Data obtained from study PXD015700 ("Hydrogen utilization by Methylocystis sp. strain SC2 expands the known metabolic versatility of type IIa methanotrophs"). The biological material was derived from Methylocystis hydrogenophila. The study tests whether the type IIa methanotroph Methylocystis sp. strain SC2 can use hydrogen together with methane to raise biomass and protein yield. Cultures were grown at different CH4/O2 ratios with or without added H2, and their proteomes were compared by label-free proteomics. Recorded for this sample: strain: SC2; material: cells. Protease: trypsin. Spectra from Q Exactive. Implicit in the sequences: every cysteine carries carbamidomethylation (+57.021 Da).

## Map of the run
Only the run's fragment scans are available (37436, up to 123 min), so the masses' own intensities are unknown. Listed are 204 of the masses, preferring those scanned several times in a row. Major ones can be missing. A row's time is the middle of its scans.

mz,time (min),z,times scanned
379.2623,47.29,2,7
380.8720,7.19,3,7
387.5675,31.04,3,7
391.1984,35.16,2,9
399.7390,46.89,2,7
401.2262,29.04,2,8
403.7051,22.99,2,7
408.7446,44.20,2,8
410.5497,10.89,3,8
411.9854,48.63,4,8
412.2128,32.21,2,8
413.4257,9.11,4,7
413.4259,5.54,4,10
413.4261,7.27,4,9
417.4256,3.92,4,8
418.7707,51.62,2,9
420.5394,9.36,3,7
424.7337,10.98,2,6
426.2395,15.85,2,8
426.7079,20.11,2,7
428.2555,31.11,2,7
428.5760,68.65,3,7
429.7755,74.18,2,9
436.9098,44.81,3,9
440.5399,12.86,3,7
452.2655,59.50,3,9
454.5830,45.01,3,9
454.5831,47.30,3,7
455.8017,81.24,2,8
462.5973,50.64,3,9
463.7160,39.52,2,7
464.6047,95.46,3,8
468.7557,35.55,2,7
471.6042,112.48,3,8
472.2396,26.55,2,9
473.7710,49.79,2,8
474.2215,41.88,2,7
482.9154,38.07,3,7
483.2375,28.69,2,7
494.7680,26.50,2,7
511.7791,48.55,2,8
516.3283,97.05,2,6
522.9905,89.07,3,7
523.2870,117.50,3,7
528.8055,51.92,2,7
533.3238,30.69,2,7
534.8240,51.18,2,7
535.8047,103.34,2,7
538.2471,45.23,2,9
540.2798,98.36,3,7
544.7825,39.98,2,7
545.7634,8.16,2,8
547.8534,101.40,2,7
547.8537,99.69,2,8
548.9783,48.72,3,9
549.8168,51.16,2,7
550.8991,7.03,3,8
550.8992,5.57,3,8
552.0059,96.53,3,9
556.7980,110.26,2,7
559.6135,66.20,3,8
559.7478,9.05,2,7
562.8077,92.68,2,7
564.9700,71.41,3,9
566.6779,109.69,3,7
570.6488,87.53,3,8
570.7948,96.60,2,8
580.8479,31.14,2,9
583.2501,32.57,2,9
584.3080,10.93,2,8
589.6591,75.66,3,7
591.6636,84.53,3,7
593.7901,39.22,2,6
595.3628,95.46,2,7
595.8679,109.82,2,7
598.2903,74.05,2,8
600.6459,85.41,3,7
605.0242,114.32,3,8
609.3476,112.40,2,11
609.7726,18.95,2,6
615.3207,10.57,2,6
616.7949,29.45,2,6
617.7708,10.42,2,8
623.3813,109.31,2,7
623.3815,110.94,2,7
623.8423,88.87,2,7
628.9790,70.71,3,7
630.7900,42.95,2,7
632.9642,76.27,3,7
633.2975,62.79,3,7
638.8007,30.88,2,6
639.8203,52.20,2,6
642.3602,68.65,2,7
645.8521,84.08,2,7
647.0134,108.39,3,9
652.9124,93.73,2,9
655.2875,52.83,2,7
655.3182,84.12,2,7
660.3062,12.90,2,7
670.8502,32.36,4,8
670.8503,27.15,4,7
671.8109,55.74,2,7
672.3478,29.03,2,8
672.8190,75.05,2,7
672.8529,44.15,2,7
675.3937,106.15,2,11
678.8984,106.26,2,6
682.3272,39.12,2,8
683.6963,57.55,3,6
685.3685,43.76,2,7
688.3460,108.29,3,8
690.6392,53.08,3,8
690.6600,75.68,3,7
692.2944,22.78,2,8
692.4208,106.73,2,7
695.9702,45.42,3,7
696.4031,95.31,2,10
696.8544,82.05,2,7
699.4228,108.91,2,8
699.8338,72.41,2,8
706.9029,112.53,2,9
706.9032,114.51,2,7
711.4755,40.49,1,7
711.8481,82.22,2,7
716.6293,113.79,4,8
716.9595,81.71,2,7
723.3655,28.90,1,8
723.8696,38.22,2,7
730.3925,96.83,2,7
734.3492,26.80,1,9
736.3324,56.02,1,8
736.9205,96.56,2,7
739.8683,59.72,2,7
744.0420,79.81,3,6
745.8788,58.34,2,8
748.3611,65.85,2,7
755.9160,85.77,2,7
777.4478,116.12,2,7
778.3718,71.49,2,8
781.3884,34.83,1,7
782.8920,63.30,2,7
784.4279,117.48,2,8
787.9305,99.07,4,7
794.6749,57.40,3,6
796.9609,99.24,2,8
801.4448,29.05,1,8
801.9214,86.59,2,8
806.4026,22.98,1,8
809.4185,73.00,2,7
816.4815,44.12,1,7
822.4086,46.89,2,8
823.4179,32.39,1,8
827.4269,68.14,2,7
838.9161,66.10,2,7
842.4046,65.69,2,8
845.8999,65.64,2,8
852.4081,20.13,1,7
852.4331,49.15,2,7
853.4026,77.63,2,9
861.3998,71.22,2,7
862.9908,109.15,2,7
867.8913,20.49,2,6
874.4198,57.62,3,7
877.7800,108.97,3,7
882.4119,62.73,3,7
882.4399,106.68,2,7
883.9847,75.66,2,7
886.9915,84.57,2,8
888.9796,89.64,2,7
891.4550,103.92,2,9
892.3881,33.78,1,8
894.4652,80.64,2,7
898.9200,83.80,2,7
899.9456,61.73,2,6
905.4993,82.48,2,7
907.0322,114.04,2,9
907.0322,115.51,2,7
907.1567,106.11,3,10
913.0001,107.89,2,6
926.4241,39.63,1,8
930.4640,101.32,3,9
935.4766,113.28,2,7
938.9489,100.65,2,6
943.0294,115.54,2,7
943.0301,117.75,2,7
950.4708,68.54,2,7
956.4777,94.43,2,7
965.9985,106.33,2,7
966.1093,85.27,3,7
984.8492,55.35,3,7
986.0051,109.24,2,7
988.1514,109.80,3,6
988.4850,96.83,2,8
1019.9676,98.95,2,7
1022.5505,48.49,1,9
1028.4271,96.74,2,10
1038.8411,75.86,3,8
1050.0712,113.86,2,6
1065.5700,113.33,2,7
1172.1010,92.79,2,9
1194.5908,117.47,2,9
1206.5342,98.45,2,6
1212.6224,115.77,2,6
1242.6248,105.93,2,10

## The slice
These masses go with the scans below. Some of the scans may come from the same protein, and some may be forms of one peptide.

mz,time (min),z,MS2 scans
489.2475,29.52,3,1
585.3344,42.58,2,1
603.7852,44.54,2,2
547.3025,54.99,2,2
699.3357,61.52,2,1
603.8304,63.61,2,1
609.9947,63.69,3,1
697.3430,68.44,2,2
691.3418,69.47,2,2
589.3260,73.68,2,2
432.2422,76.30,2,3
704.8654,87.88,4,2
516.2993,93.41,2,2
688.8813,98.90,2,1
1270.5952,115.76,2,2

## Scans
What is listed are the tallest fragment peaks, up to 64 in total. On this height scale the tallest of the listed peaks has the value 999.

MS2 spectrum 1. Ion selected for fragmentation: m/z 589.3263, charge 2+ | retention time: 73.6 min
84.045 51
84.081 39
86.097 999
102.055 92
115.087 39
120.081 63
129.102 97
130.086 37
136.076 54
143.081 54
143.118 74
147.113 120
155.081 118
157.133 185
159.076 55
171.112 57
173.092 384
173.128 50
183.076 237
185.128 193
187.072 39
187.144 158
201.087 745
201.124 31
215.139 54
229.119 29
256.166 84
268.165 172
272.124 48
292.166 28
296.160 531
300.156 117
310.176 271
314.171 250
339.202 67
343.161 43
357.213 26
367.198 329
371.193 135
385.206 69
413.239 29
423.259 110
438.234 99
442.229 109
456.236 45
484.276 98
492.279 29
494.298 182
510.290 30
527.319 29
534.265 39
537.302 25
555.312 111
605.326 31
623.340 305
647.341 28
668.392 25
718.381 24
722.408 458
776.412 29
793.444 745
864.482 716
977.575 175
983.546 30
Annotated peaks: 147.113 -> y1 +K, 310.176 -> y2 +Y, 423.259 -> y3 +L, 494.298 -> y4 +A, 623.340 -> y5 +E, 722.408 -> y6 +V, 793.444 -> y7 +A, 864.482 -> y8 +A, 977.575 -> y9 +L, 201.087 -> b2 +EA, 314.171 -> b3 +L, 385.206 -> b4 +A, 555.312 -> b6 +AV, 129.102 -> y1-H2O, 130.086 -> y1-NH3, 292.166 -> y2-H2O, 605.326 -> y5-H2O, 776.412 -> y7-NH3, 183.076 -> b2-H2O, 296.160 -> b3-H2O, 367.198 -> b4-H2O, 438.234 -> b5-H2O, 537.302 -> b6-H2O, 102.055 -> a1, 173.092 -> a2, 357.213 -> a4, 527.319 -> a6, 115.087 -> int. AA-CO, 143.081 -> int. AA, 143.118 -> int. AV-CO, 157.133 -> int. AL-CO, 171.112 -> int. AV, 185.128 -> int. AL, 201.124 -> int. VE-CO, 229.119 -> int. VE, 256.166 -> int. ALA, 300.156 -> int. AVE, 371.193 -> int. AAVE, 413.239 -> int. VEAL, 84.045 -> imm(E-H2O), 84.081 -> imm(K-NH3), 86.097 -> imm(L/I), 136.076 -> imm(Y)
Peptide call: EALAAVEALYK
Estimated probability: 99%

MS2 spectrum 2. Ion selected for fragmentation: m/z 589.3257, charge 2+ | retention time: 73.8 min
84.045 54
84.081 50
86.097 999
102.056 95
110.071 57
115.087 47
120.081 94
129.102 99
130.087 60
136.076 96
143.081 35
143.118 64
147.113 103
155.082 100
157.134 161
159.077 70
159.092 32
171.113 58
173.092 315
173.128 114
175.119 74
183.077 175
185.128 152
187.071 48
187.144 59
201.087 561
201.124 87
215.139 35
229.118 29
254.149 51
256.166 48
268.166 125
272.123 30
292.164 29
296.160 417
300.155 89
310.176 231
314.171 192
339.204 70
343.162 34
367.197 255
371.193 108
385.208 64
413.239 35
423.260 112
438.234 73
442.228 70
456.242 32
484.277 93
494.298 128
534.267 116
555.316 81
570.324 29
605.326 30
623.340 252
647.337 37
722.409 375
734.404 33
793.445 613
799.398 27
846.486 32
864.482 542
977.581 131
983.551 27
The same precursor as scan 1 and at about the same time. Recurring here: that scan's y1, y2, y3, y4, y5, y6, y7 and y8.
Annotated peaks: 147.113 -> y1 +K, 310.176 -> y2 +Y, 423.260 -> y3 +L, 494.298 -> y4 +A, 623.340 -> y5 +E, 722.409 -> y6 +V, 793.445 -> y7 +A, 864.482 -> y8 +A, 201.087 -> b2 +EA, 314.171 -> b3 +L, 385.208 -> b4 +A, 456.242 -> b5 +A, 555.316 -> b6 +V, 129.102 -> y1-H2O, 130.087 -> y1-NH3, 292.164 -> y2-H2O, 605.326 -> y5-H2O, 183.077 -> b2-H2O, 296.160 -> b3-H2O, 367.197 -> b4-H2O, 438.234 -> b5-H2O, 102.056 -> a1, 173.092 -> a2, 115.087 -> int. AA-CO, 143.081 -> int. AA, 143.118 -> int. AV-CO, 157.134 -> int. AL-CO, 171.113 -> int. AV, 185.128 -> int. AL, 201.124 -> int. VE-CO, 229.118 -> int. VE, 256.166 -> int. ALA, 300.155 -> int. AVE, 371.193 -> int. AAVE, 413.239 -> int. VEAL, 84.045 -> imm(E-H2O), 84.081 -> imm(K-NH3), 86.097 -> imm(L/I), 136.076 -> imm(Y)
Peptide call: EALAAVEALYK
Estimated probability: 99%

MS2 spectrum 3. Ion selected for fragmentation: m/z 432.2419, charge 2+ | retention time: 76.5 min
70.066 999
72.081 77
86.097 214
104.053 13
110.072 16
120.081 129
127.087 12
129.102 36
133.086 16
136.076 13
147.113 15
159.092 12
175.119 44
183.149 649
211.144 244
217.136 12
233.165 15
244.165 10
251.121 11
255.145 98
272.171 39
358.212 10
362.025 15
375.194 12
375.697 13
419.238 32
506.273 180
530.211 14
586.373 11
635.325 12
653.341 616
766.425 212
Annotated peaks: 175.119 -> y1 +R, 272.171 -> y2 +P, 419.238 -> y3 +F, 506.273 -> y4 +S, 653.341 -> y5 +F, 766.425 -> y6 +L, 211.144 -> b2 +PL, 358.212 -> b3 +F, 255.145 -> y2-NH3, 635.325 -> y5-H2O, 183.149 -> a2, 70.066 -> imm(P), 86.097 -> imm(L/I), 120.081 -> imm(F)
Peptide call: PLFSFPR
Estimated probability: 99%

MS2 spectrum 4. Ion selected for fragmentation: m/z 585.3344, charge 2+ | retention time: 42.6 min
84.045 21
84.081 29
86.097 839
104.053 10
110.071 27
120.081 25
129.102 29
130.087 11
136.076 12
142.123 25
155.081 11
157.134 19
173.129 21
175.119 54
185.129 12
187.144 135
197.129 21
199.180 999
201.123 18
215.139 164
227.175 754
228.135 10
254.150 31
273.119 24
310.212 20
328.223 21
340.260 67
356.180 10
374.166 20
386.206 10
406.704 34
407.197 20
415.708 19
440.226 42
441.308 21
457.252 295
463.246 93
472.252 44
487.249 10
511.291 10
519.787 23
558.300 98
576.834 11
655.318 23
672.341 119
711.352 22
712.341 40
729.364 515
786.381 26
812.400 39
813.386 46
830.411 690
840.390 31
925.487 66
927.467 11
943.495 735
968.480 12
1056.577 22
Annotated peaks: 175.119 -> y1 +R, 457.252 -> y4 +PAN, 558.300 -> y5 +T, 672.341 -> y6 +N, 729.364 -> y7 +G, 830.411 -> y8 +T, 415.708 -> y8²⁺, 943.495 -> y9 +L, 472.252 -> y9²⁺, 1056.577 -> y10 +I, 227.175 -> b2 +LI, 340.260 -> b3 +L, 441.308 -> b4 +T, 440.226 -> y4-NH3, 655.318 -> y6-NH3, 711.352 -> y7-H2O, 712.341 -> y7-NH3, 356.180 -> y7-H2O²⁺, 812.400 -> y8-H2O, 813.386 -> y8-NH3, 406.704 -> y8-H2O²⁺, 407.197 -> y8-NH3²⁺, 925.487 -> y9-H2O, 463.246 -> y9-H2O²⁺, 519.787 -> y10-H2O²⁺, 199.180 -> a2, 187.144 -> int. LT-CO, 197.129 -> int. LT-H2O, 215.139 -> int. LT, 273.119 -> int. TGN, 310.212 -> int. ILT-H2O, 328.223 -> int. ILT, 374.166 -> int. TGNT, 386.206 -> int. LTGN, 86.097 -> imm(L/I)
Peptide call: LILTGNTPANR
Estimated probability: 99%

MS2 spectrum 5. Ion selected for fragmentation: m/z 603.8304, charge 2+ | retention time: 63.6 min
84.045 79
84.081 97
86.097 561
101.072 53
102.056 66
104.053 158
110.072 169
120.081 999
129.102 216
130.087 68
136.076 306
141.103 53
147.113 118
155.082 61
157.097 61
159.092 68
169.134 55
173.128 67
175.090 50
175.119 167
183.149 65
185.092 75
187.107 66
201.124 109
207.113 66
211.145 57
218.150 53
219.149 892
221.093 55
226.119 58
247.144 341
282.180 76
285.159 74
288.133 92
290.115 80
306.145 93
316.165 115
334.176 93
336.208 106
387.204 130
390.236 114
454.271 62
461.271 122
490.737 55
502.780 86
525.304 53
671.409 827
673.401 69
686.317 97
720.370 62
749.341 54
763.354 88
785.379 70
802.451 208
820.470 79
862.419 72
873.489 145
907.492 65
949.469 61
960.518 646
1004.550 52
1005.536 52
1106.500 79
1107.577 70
Annotated peaks: 147.113 -> y1 +K, 218.150 -> y2 +A, 390.236 -> y4 +TA, 461.271 -> y5 +A, 671.409 -> y7 +PI, 336.208 -> y7²⁺, 802.451 -> y8 +M, 873.489 -> y9 +A, 960.518 -> y10 +S, 1107.577 -> y11 +F, 247.144 -> b2 +VF, 334.176 -> b3 +S, 129.102 -> y1-H2O, 130.087 -> y1-NH3, 201.124 -> y2-NH3, 316.165 -> b3-H2O, 387.204 -> b4-H2O, 219.149 -> a2, 183.149 -> int. PI-CO, 211.145 -> int. PI, 282.180 -> int. PIA, 288.133 -> int. FSA-H2O, 290.115 -> int. SAM, 306.145 -> int. FSA, 525.304 -> int. PIATAA, 84.081 -> imm(K-NH3), 86.097 -> imm(L/I), 104.053 -> imm(M), 120.081 -> imm(F)
Peptide call: VFSAMPIATAAK
Estimated probability: 99%

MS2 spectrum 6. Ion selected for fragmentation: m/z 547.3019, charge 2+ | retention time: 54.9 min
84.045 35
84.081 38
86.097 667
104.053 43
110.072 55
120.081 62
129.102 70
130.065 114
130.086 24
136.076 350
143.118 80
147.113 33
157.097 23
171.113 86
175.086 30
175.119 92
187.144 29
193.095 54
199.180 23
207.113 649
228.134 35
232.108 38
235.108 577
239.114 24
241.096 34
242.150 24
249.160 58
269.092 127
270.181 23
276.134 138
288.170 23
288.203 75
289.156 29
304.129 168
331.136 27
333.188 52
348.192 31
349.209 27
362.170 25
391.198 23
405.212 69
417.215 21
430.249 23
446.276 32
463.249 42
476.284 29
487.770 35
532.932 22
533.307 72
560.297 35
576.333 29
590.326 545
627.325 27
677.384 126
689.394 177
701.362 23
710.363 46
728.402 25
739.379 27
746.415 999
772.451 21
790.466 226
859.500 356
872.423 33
Annotated peaks: 175.119 -> y1 +R, 333.188 -> y3 +GT, 446.276 -> y4 +L, 533.307 -> y5 +S, 590.326 -> y6 +G, 689.394 -> y7 +V, 746.415 -> y8 +G, 859.500 -> y9 +I, 430.249 -> y9²⁺, 235.108 -> b2 +AY, 348.192 -> b3 +I, 405.212 -> b4 +G, 728.402 -> y8-H2O, 207.113 -> a2, 129.102 -> int. GV-CO, 143.118 -> int. IG-CO, 157.097 -> int. GV, 171.113 -> int. IG, 270.181 -> int. IGV, 86.097 -> imm(L/I), 136.076 -> imm(Y)
Peptide call: AYIGVGSLGTR
Estimated probability: 99%

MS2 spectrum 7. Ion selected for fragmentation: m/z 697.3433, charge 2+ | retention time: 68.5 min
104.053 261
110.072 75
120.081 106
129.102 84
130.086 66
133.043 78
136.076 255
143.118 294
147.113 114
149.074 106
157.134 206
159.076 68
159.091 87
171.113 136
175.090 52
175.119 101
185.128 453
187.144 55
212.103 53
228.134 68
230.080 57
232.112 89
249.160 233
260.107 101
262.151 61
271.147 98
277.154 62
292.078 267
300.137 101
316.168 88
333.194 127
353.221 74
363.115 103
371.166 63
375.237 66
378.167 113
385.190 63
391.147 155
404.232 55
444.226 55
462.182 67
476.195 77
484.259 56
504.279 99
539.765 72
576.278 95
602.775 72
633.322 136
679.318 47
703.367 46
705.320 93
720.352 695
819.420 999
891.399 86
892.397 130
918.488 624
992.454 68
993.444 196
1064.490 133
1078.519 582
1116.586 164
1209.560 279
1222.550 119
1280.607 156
Annotated peaks: 175.119 -> y1 +R, 262.151 -> y2 +S, 375.237 -> y3 +L, 504.279 -> y4 +E, 633.322 -> y5 +E, 720.352 -> y6 +S, 819.420 -> y7 +V, 918.488 -> y8 +V, 1078.519 -> y9 +C, 539.765 -> y9²⁺, 1209.560 -> y10 +M, 1280.607 -> y11 +A, 185.128 -> b2 +IA, 316.168 -> b3 +M, 476.195 -> b4 +C, 157.134 -> a2, 232.112 -> int. CV-CO, 260.107 -> int. CV, 292.078 -> int. MC, 363.115 -> int. AMC, 391.147 -> int. MCV, 462.182 -> int. AMCV, 104.053 -> imm(M), 133.043 -> imm(C(cam))
Peptide call: IAMCVVSEELSR
Estimated probability: 99%
Looks chimeric with: GLGTATWEGDAWK [z=2] - 147.113 -> y1, 171.113 -> b2, 228.134 -> b3, 333.194 -> y2, 404.232 -> y3, 576.278 -> y5, 705.320 -> y6, 891.399 -> y7, 992.454 -> y8

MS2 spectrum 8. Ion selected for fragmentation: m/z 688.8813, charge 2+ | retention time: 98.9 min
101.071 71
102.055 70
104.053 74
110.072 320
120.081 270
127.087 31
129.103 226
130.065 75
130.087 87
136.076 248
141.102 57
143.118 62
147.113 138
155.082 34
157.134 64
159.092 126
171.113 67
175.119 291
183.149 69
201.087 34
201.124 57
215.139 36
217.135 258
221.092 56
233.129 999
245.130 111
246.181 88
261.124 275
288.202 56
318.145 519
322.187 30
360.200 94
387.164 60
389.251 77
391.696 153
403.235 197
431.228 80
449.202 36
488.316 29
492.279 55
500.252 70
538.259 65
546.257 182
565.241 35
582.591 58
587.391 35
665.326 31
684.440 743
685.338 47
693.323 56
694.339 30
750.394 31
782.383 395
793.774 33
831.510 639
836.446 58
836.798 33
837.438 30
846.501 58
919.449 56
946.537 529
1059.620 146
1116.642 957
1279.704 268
Annotated peaks: 175.119 -> y1 +R, 288.202 -> y2 +I, 389.251 -> y3 +T, 488.316 -> y4 +V, 587.391 -> y5 +V, 684.440 -> y6 +P, 831.510 -> y7 +F, 946.537 -> y8 +D, 1059.620 -> y9 +L, 1116.642 -> y10 +G, 1279.704 -> y11 +Y, 261.124 -> b2 +PY, 318.145 -> b3 +G, 431.228 -> b4 +L, 546.257 -> b5 +D, 693.323 -> b6 +F, 233.129 -> a2, 403.235 -> a4, 665.326 -> a6, 143.118 -> int. GL-CO, 171.113 -> int. GL, 201.124 -> int. VT, 215.139 -> int. TI, 217.135 -> int. FP-CO, 221.092 -> int. YG, 245.130 -> int. FP, 449.202 -> int. YGLD, 120.081 -> imm(F), 136.076 -> imm(Y)
Peptide call: PYGLDFPVVTIR
Estimated probability: 99%

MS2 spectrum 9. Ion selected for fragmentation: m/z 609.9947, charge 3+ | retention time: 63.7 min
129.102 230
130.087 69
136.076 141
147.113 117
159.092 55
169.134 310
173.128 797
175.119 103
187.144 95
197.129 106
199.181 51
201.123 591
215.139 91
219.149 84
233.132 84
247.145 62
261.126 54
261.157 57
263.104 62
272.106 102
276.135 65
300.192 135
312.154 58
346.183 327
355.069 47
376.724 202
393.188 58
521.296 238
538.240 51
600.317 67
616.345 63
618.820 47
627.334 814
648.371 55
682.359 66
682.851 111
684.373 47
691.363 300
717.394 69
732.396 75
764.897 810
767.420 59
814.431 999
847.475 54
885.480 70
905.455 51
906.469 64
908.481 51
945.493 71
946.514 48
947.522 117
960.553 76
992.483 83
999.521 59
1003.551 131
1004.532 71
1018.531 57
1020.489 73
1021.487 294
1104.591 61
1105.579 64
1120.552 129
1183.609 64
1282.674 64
Annotated peaks: 175.119 -> y1 +R, 346.183 -> y4 +GGG, 885.480 -> y9, 521.296 -> y10²⁺ +R, 627.334 -> y12²⁺ +PD, 691.363 -> y13²⁺ +Q, 764.897 -> y14²⁺ +F, 814.431 -> y15²⁺ +V, 201.123 -> b2 +TV, 300.192 -> b3 +V, 618.820 -> y12-NH3²⁺, 682.359 -> y13-H2O²⁺, 682.851 -> y13-NH3²⁺, 173.128 -> a2, 187.144 -> int. LT-CO, 197.129 -> int. LT-H2O, 215.139 -> int. LT, 219.149 -> int. VF-CO, 247.145 -> int. VF, 276.135 -> int. FQ
Peptide call: TVVFQPDRPLLTDGGGR
Estimated probability: 99%

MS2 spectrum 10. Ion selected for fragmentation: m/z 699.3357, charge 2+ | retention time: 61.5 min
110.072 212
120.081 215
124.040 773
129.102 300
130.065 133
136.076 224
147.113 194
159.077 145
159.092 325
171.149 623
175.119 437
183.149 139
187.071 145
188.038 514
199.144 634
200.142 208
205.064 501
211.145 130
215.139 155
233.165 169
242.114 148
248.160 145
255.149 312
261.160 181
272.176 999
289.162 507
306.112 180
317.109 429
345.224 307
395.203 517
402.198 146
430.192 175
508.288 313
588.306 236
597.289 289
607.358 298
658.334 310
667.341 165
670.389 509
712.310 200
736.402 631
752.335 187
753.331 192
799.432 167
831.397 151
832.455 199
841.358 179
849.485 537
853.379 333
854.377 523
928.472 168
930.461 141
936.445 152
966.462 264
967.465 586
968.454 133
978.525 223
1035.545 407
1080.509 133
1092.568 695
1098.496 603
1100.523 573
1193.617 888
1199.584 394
Annotated peaks: 175.119 -> y1 +R, 395.203 -> y3 +GY, 508.288 -> y4 +L, 607.358 -> y5 +V, 736.402 -> y6 +E, 849.485 -> y7 +I, 978.525 -> y8 +E, 1035.545 -> y9 +G, 1092.568 -> y10 +G, 1193.617 -> y11 +T, 205.064 -> b2 +GM(+15.99), 306.112 -> b3 +T, 832.455 -> y7-NH3, 588.306 -> y11-H2O²⁺, 242.114 -> b3-CH4SO, 667.341 -> precursor-CH4SO²⁺, 136.076 -> imm(Y)
Peptide call: GM(+15.99)TGGEIEVLGYR
Estimated probability: 90%

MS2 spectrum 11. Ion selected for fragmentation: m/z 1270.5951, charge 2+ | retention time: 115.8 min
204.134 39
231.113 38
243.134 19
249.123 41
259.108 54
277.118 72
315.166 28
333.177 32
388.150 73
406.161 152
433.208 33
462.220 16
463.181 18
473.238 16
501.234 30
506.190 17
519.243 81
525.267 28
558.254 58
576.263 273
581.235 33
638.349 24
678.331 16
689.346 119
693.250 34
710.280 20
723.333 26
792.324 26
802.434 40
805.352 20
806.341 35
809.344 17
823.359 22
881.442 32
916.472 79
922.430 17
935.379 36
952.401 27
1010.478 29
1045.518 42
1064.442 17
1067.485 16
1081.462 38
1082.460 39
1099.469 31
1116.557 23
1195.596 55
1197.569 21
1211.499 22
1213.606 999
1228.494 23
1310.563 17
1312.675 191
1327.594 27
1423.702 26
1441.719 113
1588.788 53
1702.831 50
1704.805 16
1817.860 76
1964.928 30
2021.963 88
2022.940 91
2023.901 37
Annotated peaks: 204.134 -> y2 +GK, 333.177 -> y3 +E, 462.220 -> y4 +E, 689.346 -> y7 +LGG, 802.434 -> y8 +L, 916.472 -> y9 +N, 1045.518 -> y10 +E, 1116.557 -> y11 +A, 1213.606 -> y12 +P, 1312.675 -> y13 +V, 1441.719 -> y14 +E, 1588.788 -> y15 +F, 1702.831 -> y16 +N, 1817.860 -> y17 +D, 277.118 -> b2 +EF, 406.161 -> b3 +E, 519.243 -> b4 +I, 576.263 -> b5 +G, 723.333 -> b6 +F, 952.401 -> b8 +DN, 1099.469 -> b9 +F, 1327.594 -> b11 +EV, 1964.928 -> b17, 2021.963 -> b18 +G, 315.166 -> y3-H2O, 1195.596 -> y12-H2O, 1423.702 -> y14-H2O, 1197.569 -> y22-NH3²⁺, 259.108 -> b2-H2O, 388.150 -> b3-H2O, 501.234 -> b4-H2O, 558.254 -> b5-H2O, 935.379 -> b8-NH3, 1081.462 -> b9-H2O, 1211.499 -> b10-NH3, 1310.563 -> b11-NH3, 249.123 -> a2, 243.134 -> int. EI, 433.208 -> int. IGFD, 473.238 -> int. FEVP, 506.190 -> int. DNFE, 525.267 -> int. PAENL, 638.349 -> int. PAENLL, 1082.460 -> b9-H2O isotope
Peptide call: EFEIGFDNFEVPAENLLGGEEGK
Estimated probability: 99%

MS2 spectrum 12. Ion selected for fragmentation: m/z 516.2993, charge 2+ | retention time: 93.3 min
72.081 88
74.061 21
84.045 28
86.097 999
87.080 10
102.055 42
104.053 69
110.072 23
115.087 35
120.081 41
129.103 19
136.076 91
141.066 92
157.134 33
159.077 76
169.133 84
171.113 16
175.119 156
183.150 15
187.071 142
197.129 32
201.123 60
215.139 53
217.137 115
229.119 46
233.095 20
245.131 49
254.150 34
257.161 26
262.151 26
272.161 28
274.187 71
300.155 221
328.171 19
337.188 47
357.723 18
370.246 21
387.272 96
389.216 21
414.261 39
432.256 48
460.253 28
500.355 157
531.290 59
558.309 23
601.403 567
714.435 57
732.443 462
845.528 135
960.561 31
Annotated peaks: -
Peptide call: unknown

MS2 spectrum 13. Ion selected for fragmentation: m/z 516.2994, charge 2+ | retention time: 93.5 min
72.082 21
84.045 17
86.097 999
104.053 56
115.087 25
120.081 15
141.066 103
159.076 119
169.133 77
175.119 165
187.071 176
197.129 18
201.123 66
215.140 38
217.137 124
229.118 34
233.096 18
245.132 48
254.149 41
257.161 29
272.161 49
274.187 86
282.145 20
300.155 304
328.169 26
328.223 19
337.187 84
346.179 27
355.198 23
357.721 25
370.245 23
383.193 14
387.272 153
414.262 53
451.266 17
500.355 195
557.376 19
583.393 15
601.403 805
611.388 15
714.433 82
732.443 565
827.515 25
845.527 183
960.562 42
Annotated peaks: -
Peptide call: no reliable match

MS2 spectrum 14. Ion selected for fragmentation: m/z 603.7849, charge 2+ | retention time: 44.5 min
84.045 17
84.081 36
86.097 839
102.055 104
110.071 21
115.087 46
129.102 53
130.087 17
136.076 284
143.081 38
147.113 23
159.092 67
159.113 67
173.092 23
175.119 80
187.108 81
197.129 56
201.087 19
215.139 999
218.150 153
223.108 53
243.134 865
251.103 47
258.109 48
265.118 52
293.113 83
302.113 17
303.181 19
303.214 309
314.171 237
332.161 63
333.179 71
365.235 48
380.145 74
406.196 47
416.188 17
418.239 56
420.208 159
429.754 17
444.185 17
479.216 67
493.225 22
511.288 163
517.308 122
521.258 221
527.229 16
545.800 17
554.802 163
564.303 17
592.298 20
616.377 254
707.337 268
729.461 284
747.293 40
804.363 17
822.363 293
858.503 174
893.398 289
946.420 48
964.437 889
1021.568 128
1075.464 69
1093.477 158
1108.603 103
Annotated peaks: 147.113 -> y1 +K, 218.150 -> y2 +A, 333.179 -> y3 +D, 420.208 -> y4 +S, 521.258 -> y5 +T, 707.337 -> y6 +W, 822.363 -> y7 +D, 893.398 -> y8 +A, 964.437 -> y9 +A, 1093.477 -> y10 +E, 243.134 -> b2 +LE, 314.171 -> b3 +A, 129.102 -> y1-H2O, 130.087 -> y1-NH3, 946.420 -> y9-H2O, 1075.464 -> y10-H2O, 215.139 -> a2, 115.087 -> int. AA-CO, 143.081 -> int. AA, 173.092 -> int. EA-CO, 201.087 -> int. EA, 258.109 -> int. AAD, 302.113 -> int. DW, 444.185 -> int. AADW, 84.045 -> imm(E-H2O), 84.081 -> imm(K-NH3), 86.097 -> imm(L/I), 102.055 -> imm(E), 159.092 -> imm(W)
Peptide call: LEAADWTSDAK
Estimated probability: 99%
Looks chimeric with: VSYELVVDKR [z=2] - 175.119 -> y1, 187.108 -> b2, 303.214 -> y2, 418.239 -> y3, 479.216 -> b4, 517.308 -> y4, 592.298 -> b5, 616.377 -> y5, 729.461 -> y6, 858.503 -> y7, 1021.568 -> y8, 1108.603 -> y9

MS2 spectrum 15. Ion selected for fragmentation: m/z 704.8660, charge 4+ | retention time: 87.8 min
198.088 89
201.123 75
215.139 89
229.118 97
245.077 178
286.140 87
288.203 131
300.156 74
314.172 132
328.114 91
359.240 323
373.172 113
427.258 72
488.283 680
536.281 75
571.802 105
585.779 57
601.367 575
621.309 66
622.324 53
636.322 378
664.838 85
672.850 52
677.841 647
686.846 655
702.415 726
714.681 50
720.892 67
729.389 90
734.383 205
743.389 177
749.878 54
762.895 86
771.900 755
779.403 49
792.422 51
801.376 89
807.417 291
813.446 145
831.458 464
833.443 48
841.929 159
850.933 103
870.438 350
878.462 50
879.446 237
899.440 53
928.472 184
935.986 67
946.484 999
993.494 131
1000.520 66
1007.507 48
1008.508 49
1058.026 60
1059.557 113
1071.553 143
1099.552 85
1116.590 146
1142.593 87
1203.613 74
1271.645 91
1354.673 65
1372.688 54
Annotated peaks: 288.203 -> y2 +IR, 359.240 -> y3 +A, 488.283 -> y4 +E, 601.367 -> y5 +L, 702.415 -> y6 +T, 831.458 -> y7 +E, 946.484 -> y8 +D, 1116.590 -> y10 +GL, 1203.613 -> y11 +S, 314.172 -> b3 +LAE, 427.258 -> b4 +L, 792.422 -> b7 +IDH, 1000.520 -> b9 +HA, 1071.553 -> b10 +A, 536.281 -> b10²⁺, 1142.593 -> b11 +A, 571.802 -> b11²⁺, 1271.645 -> b12 +E, 636.322 -> b12²⁺, 1372.688 -> b13 +T, 686.846 -> b13²⁺, 743.389 -> b14²⁺ +I, 771.900 -> b15²⁺ +G, 807.417 -> b16²⁺ +A, 850.933 -> b17²⁺ +S, 879.446 -> b18²⁺ +G, 935.986 -> b19²⁺ +L, 993.494 -> b20²⁺ +D, 1058.026 -> b21²⁺ +E, 813.446 -> y7-H2O, 928.472 -> y8-H2O, 1354.673 -> b13-H2O, 677.841 -> b13-H2O²⁺, 734.383 -> b14-H2O²⁺, 762.895 -> b15-H2O²⁺, 841.929 -> b17-H2O²⁺, 870.438 -> b18-H2O²⁺, 201.123 -> int. ID-CO, 215.139 -> int. TI, 229.118 -> int. ID, 245.077 -> int. DE, 286.140 -> int. GLD, 373.172 -> int. AAET
Peptide call: LAELIDHHAAAETIGASGLDETLEAIR
Estimated probability: 99%

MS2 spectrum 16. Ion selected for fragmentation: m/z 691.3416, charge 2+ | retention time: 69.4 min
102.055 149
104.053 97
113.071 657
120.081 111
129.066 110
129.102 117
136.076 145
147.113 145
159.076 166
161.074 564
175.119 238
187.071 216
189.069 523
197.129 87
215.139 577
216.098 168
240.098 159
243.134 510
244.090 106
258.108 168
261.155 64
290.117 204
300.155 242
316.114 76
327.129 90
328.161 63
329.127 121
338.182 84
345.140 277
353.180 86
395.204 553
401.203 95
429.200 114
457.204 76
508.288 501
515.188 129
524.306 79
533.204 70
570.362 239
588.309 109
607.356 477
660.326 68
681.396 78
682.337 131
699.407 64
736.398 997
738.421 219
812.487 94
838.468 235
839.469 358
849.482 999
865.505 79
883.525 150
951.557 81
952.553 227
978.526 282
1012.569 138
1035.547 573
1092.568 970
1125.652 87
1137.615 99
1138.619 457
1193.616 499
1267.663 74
Compared with scan 10, this peptide measures about 15.99 Da lighter. Shared peaks include scan 10's y4, y5, y6, y7, y8, y9, y10 and y11. Shifted by that mass: that scan's b2 to 189.069, b3 to 290.117.
Annotated peaks: 175.119 -> y1 +R, 338.182 -> y2 +Y, 395.204 -> y3 +G, 508.288 -> y4 +L, 607.356 -> y5 +V, 736.398 -> y6 +E, 849.482 -> y7 +I, 978.526 -> y8 +E, 1035.547 -> y9 +G, 1092.568 -> y10 +G, 1193.616 -> y11 +T, 189.069 -> b2 +GM, 290.117 -> b3 +T, 533.204 -> b6 +GGE, 588.309 -> y11-H2O²⁺, 329.127 -> b4-H2O, 515.188 -> b6-H2O, 161.074 -> a2, 682.337 -> precursor-H2O²⁺, 159.076 -> int. TG, 187.071 -> int. GE, 216.098 -> int. TGG, 244.090 -> int. GGE, 345.140 -> int. TGGE, 102.055 -> imm(E), 104.053 -> imm(M), 136.076 -> imm(Y)
Peptide call: GMTGGEIEVLGYR
Estimated probability: 99%
Looks chimeric with: LEGELTGGVYTLK [z=2] - 147.113 -> y1, 243.134 -> b2, 300.155 -> b3, 429.200 -> b4, 524.306 -> y4, 838.468 -> y8, 951.557 -> y9, 1137.615 -> y11

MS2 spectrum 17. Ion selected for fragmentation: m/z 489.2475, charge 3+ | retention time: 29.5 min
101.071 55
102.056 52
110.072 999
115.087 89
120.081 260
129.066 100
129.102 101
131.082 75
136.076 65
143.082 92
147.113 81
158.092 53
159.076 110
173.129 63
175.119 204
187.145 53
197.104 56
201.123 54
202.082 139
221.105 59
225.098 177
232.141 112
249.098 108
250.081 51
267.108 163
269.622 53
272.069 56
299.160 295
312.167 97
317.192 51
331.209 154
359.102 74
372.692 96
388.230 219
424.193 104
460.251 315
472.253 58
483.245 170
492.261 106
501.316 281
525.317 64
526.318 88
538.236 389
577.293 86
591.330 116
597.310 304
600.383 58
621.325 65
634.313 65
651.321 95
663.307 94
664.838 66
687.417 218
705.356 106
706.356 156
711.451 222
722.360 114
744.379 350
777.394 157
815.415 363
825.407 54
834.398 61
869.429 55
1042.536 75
Annotated peaks: 175.119 -> y1 +R, 232.141 -> y2 +G, 331.209 -> y3 +V, 460.251 -> y4 +E, 597.310 -> y5 +H, 299.160 -> y5²⁺, 744.379 -> y6 +F, 372.692 -> y6²⁺, 815.415 -> y7 +A, 1042.536 -> y9 +NI, 621.325 -> y11²⁺ +AQ, 664.838 -> y12²⁺ +S, 225.098 -> b2 +HS, 424.193 -> b4 +AQ, 538.236 -> b5 +N, 269.622 -> b5²⁺, 651.321 -> b6 +I, 722.360 -> b7 +A, 869.429 -> b8 +F, 158.092 -> y1-NH3, 577.293 -> y10-NH3²⁺, 197.104 -> a2, 483.245 -> precursor-H2O³⁺, 131.082 -> int. SA-CO, 159.076 -> int. SA, 249.098 -> int. HE-H2O, 267.108 -> int. HE, 101.071 -> imm(Q), 102.056 -> imm(E), 110.072 -> imm(H), 120.081 -> imm(F)
Peptide call: HSAQNIAFHEVGR
Estimated probability: 99%

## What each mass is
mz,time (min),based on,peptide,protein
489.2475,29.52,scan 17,HSAQNIAFHEVGR,metXA
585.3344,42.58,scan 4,LILTGNTPANR,Acyl-CoA dehydrogenase (A0A3G8M9W1)
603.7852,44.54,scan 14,LEAADWTSDAK,Acyl-CoA dehydrogenase (A0A3G8M9W1)
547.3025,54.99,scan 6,AYIGVGSLGTR,Acyl-CoA dehydrogenase (A0A3G8M9W1)
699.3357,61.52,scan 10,GM(+15.99)TGGEIEVLGYR,Acyl-CoA dehydrogenase (A0A3G8M9W1)
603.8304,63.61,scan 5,VFSAMPIATAAK,metXA
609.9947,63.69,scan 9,TVVFQPDRPLLTDGGGR,metXA
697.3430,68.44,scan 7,IAMCVVSEELSR,Acyl-CoA dehydrogenase (A0A3G8M9W1)
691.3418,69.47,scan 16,GMTGGEIEVLGYR,Acyl-CoA dehydrogenase (A0A3G8M9W1)
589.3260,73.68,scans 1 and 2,EALAAVEALYK,Acyl-CoA dehydrogenase (A0A3G8M9W1)
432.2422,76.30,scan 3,PLFSFPR,Acyl-CoA dehydrogenase (A0A3G8M9W1)
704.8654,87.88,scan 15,LAELIDHHAAAETIGASGLDETLEAIR,Acyl-CoA dehydrogenase (A0A3G8M9W1)
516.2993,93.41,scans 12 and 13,not assigned,-
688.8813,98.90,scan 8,PYGLDFPVVTIR,a variant or close relative of metXA
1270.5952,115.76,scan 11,EFEIGFDNFEVPAENLLGGEEGK,Acyl-CoA dehydrogenase (A0A3G8M9W1)

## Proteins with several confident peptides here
- Scans 1, 2, 3, 4, 6, 7, 10, 11, 14, 15 and 16: 9 peptides of Acyl-CoA dehydrogenase (EHO51_15530, A0A3G8M9W1, Methylocystis rosea). These scans cover residues 9-30, 141-151, 154-180, 235-257, 369-381, 385-407 and 451-457 of its 557 residues.
- Scans 5, 8, 9 and 17: 4 peptides of Homoserine O-acetyltransferase (metXA, A0ABX6EHN5, Methylocystis rosea) or of its close relatives.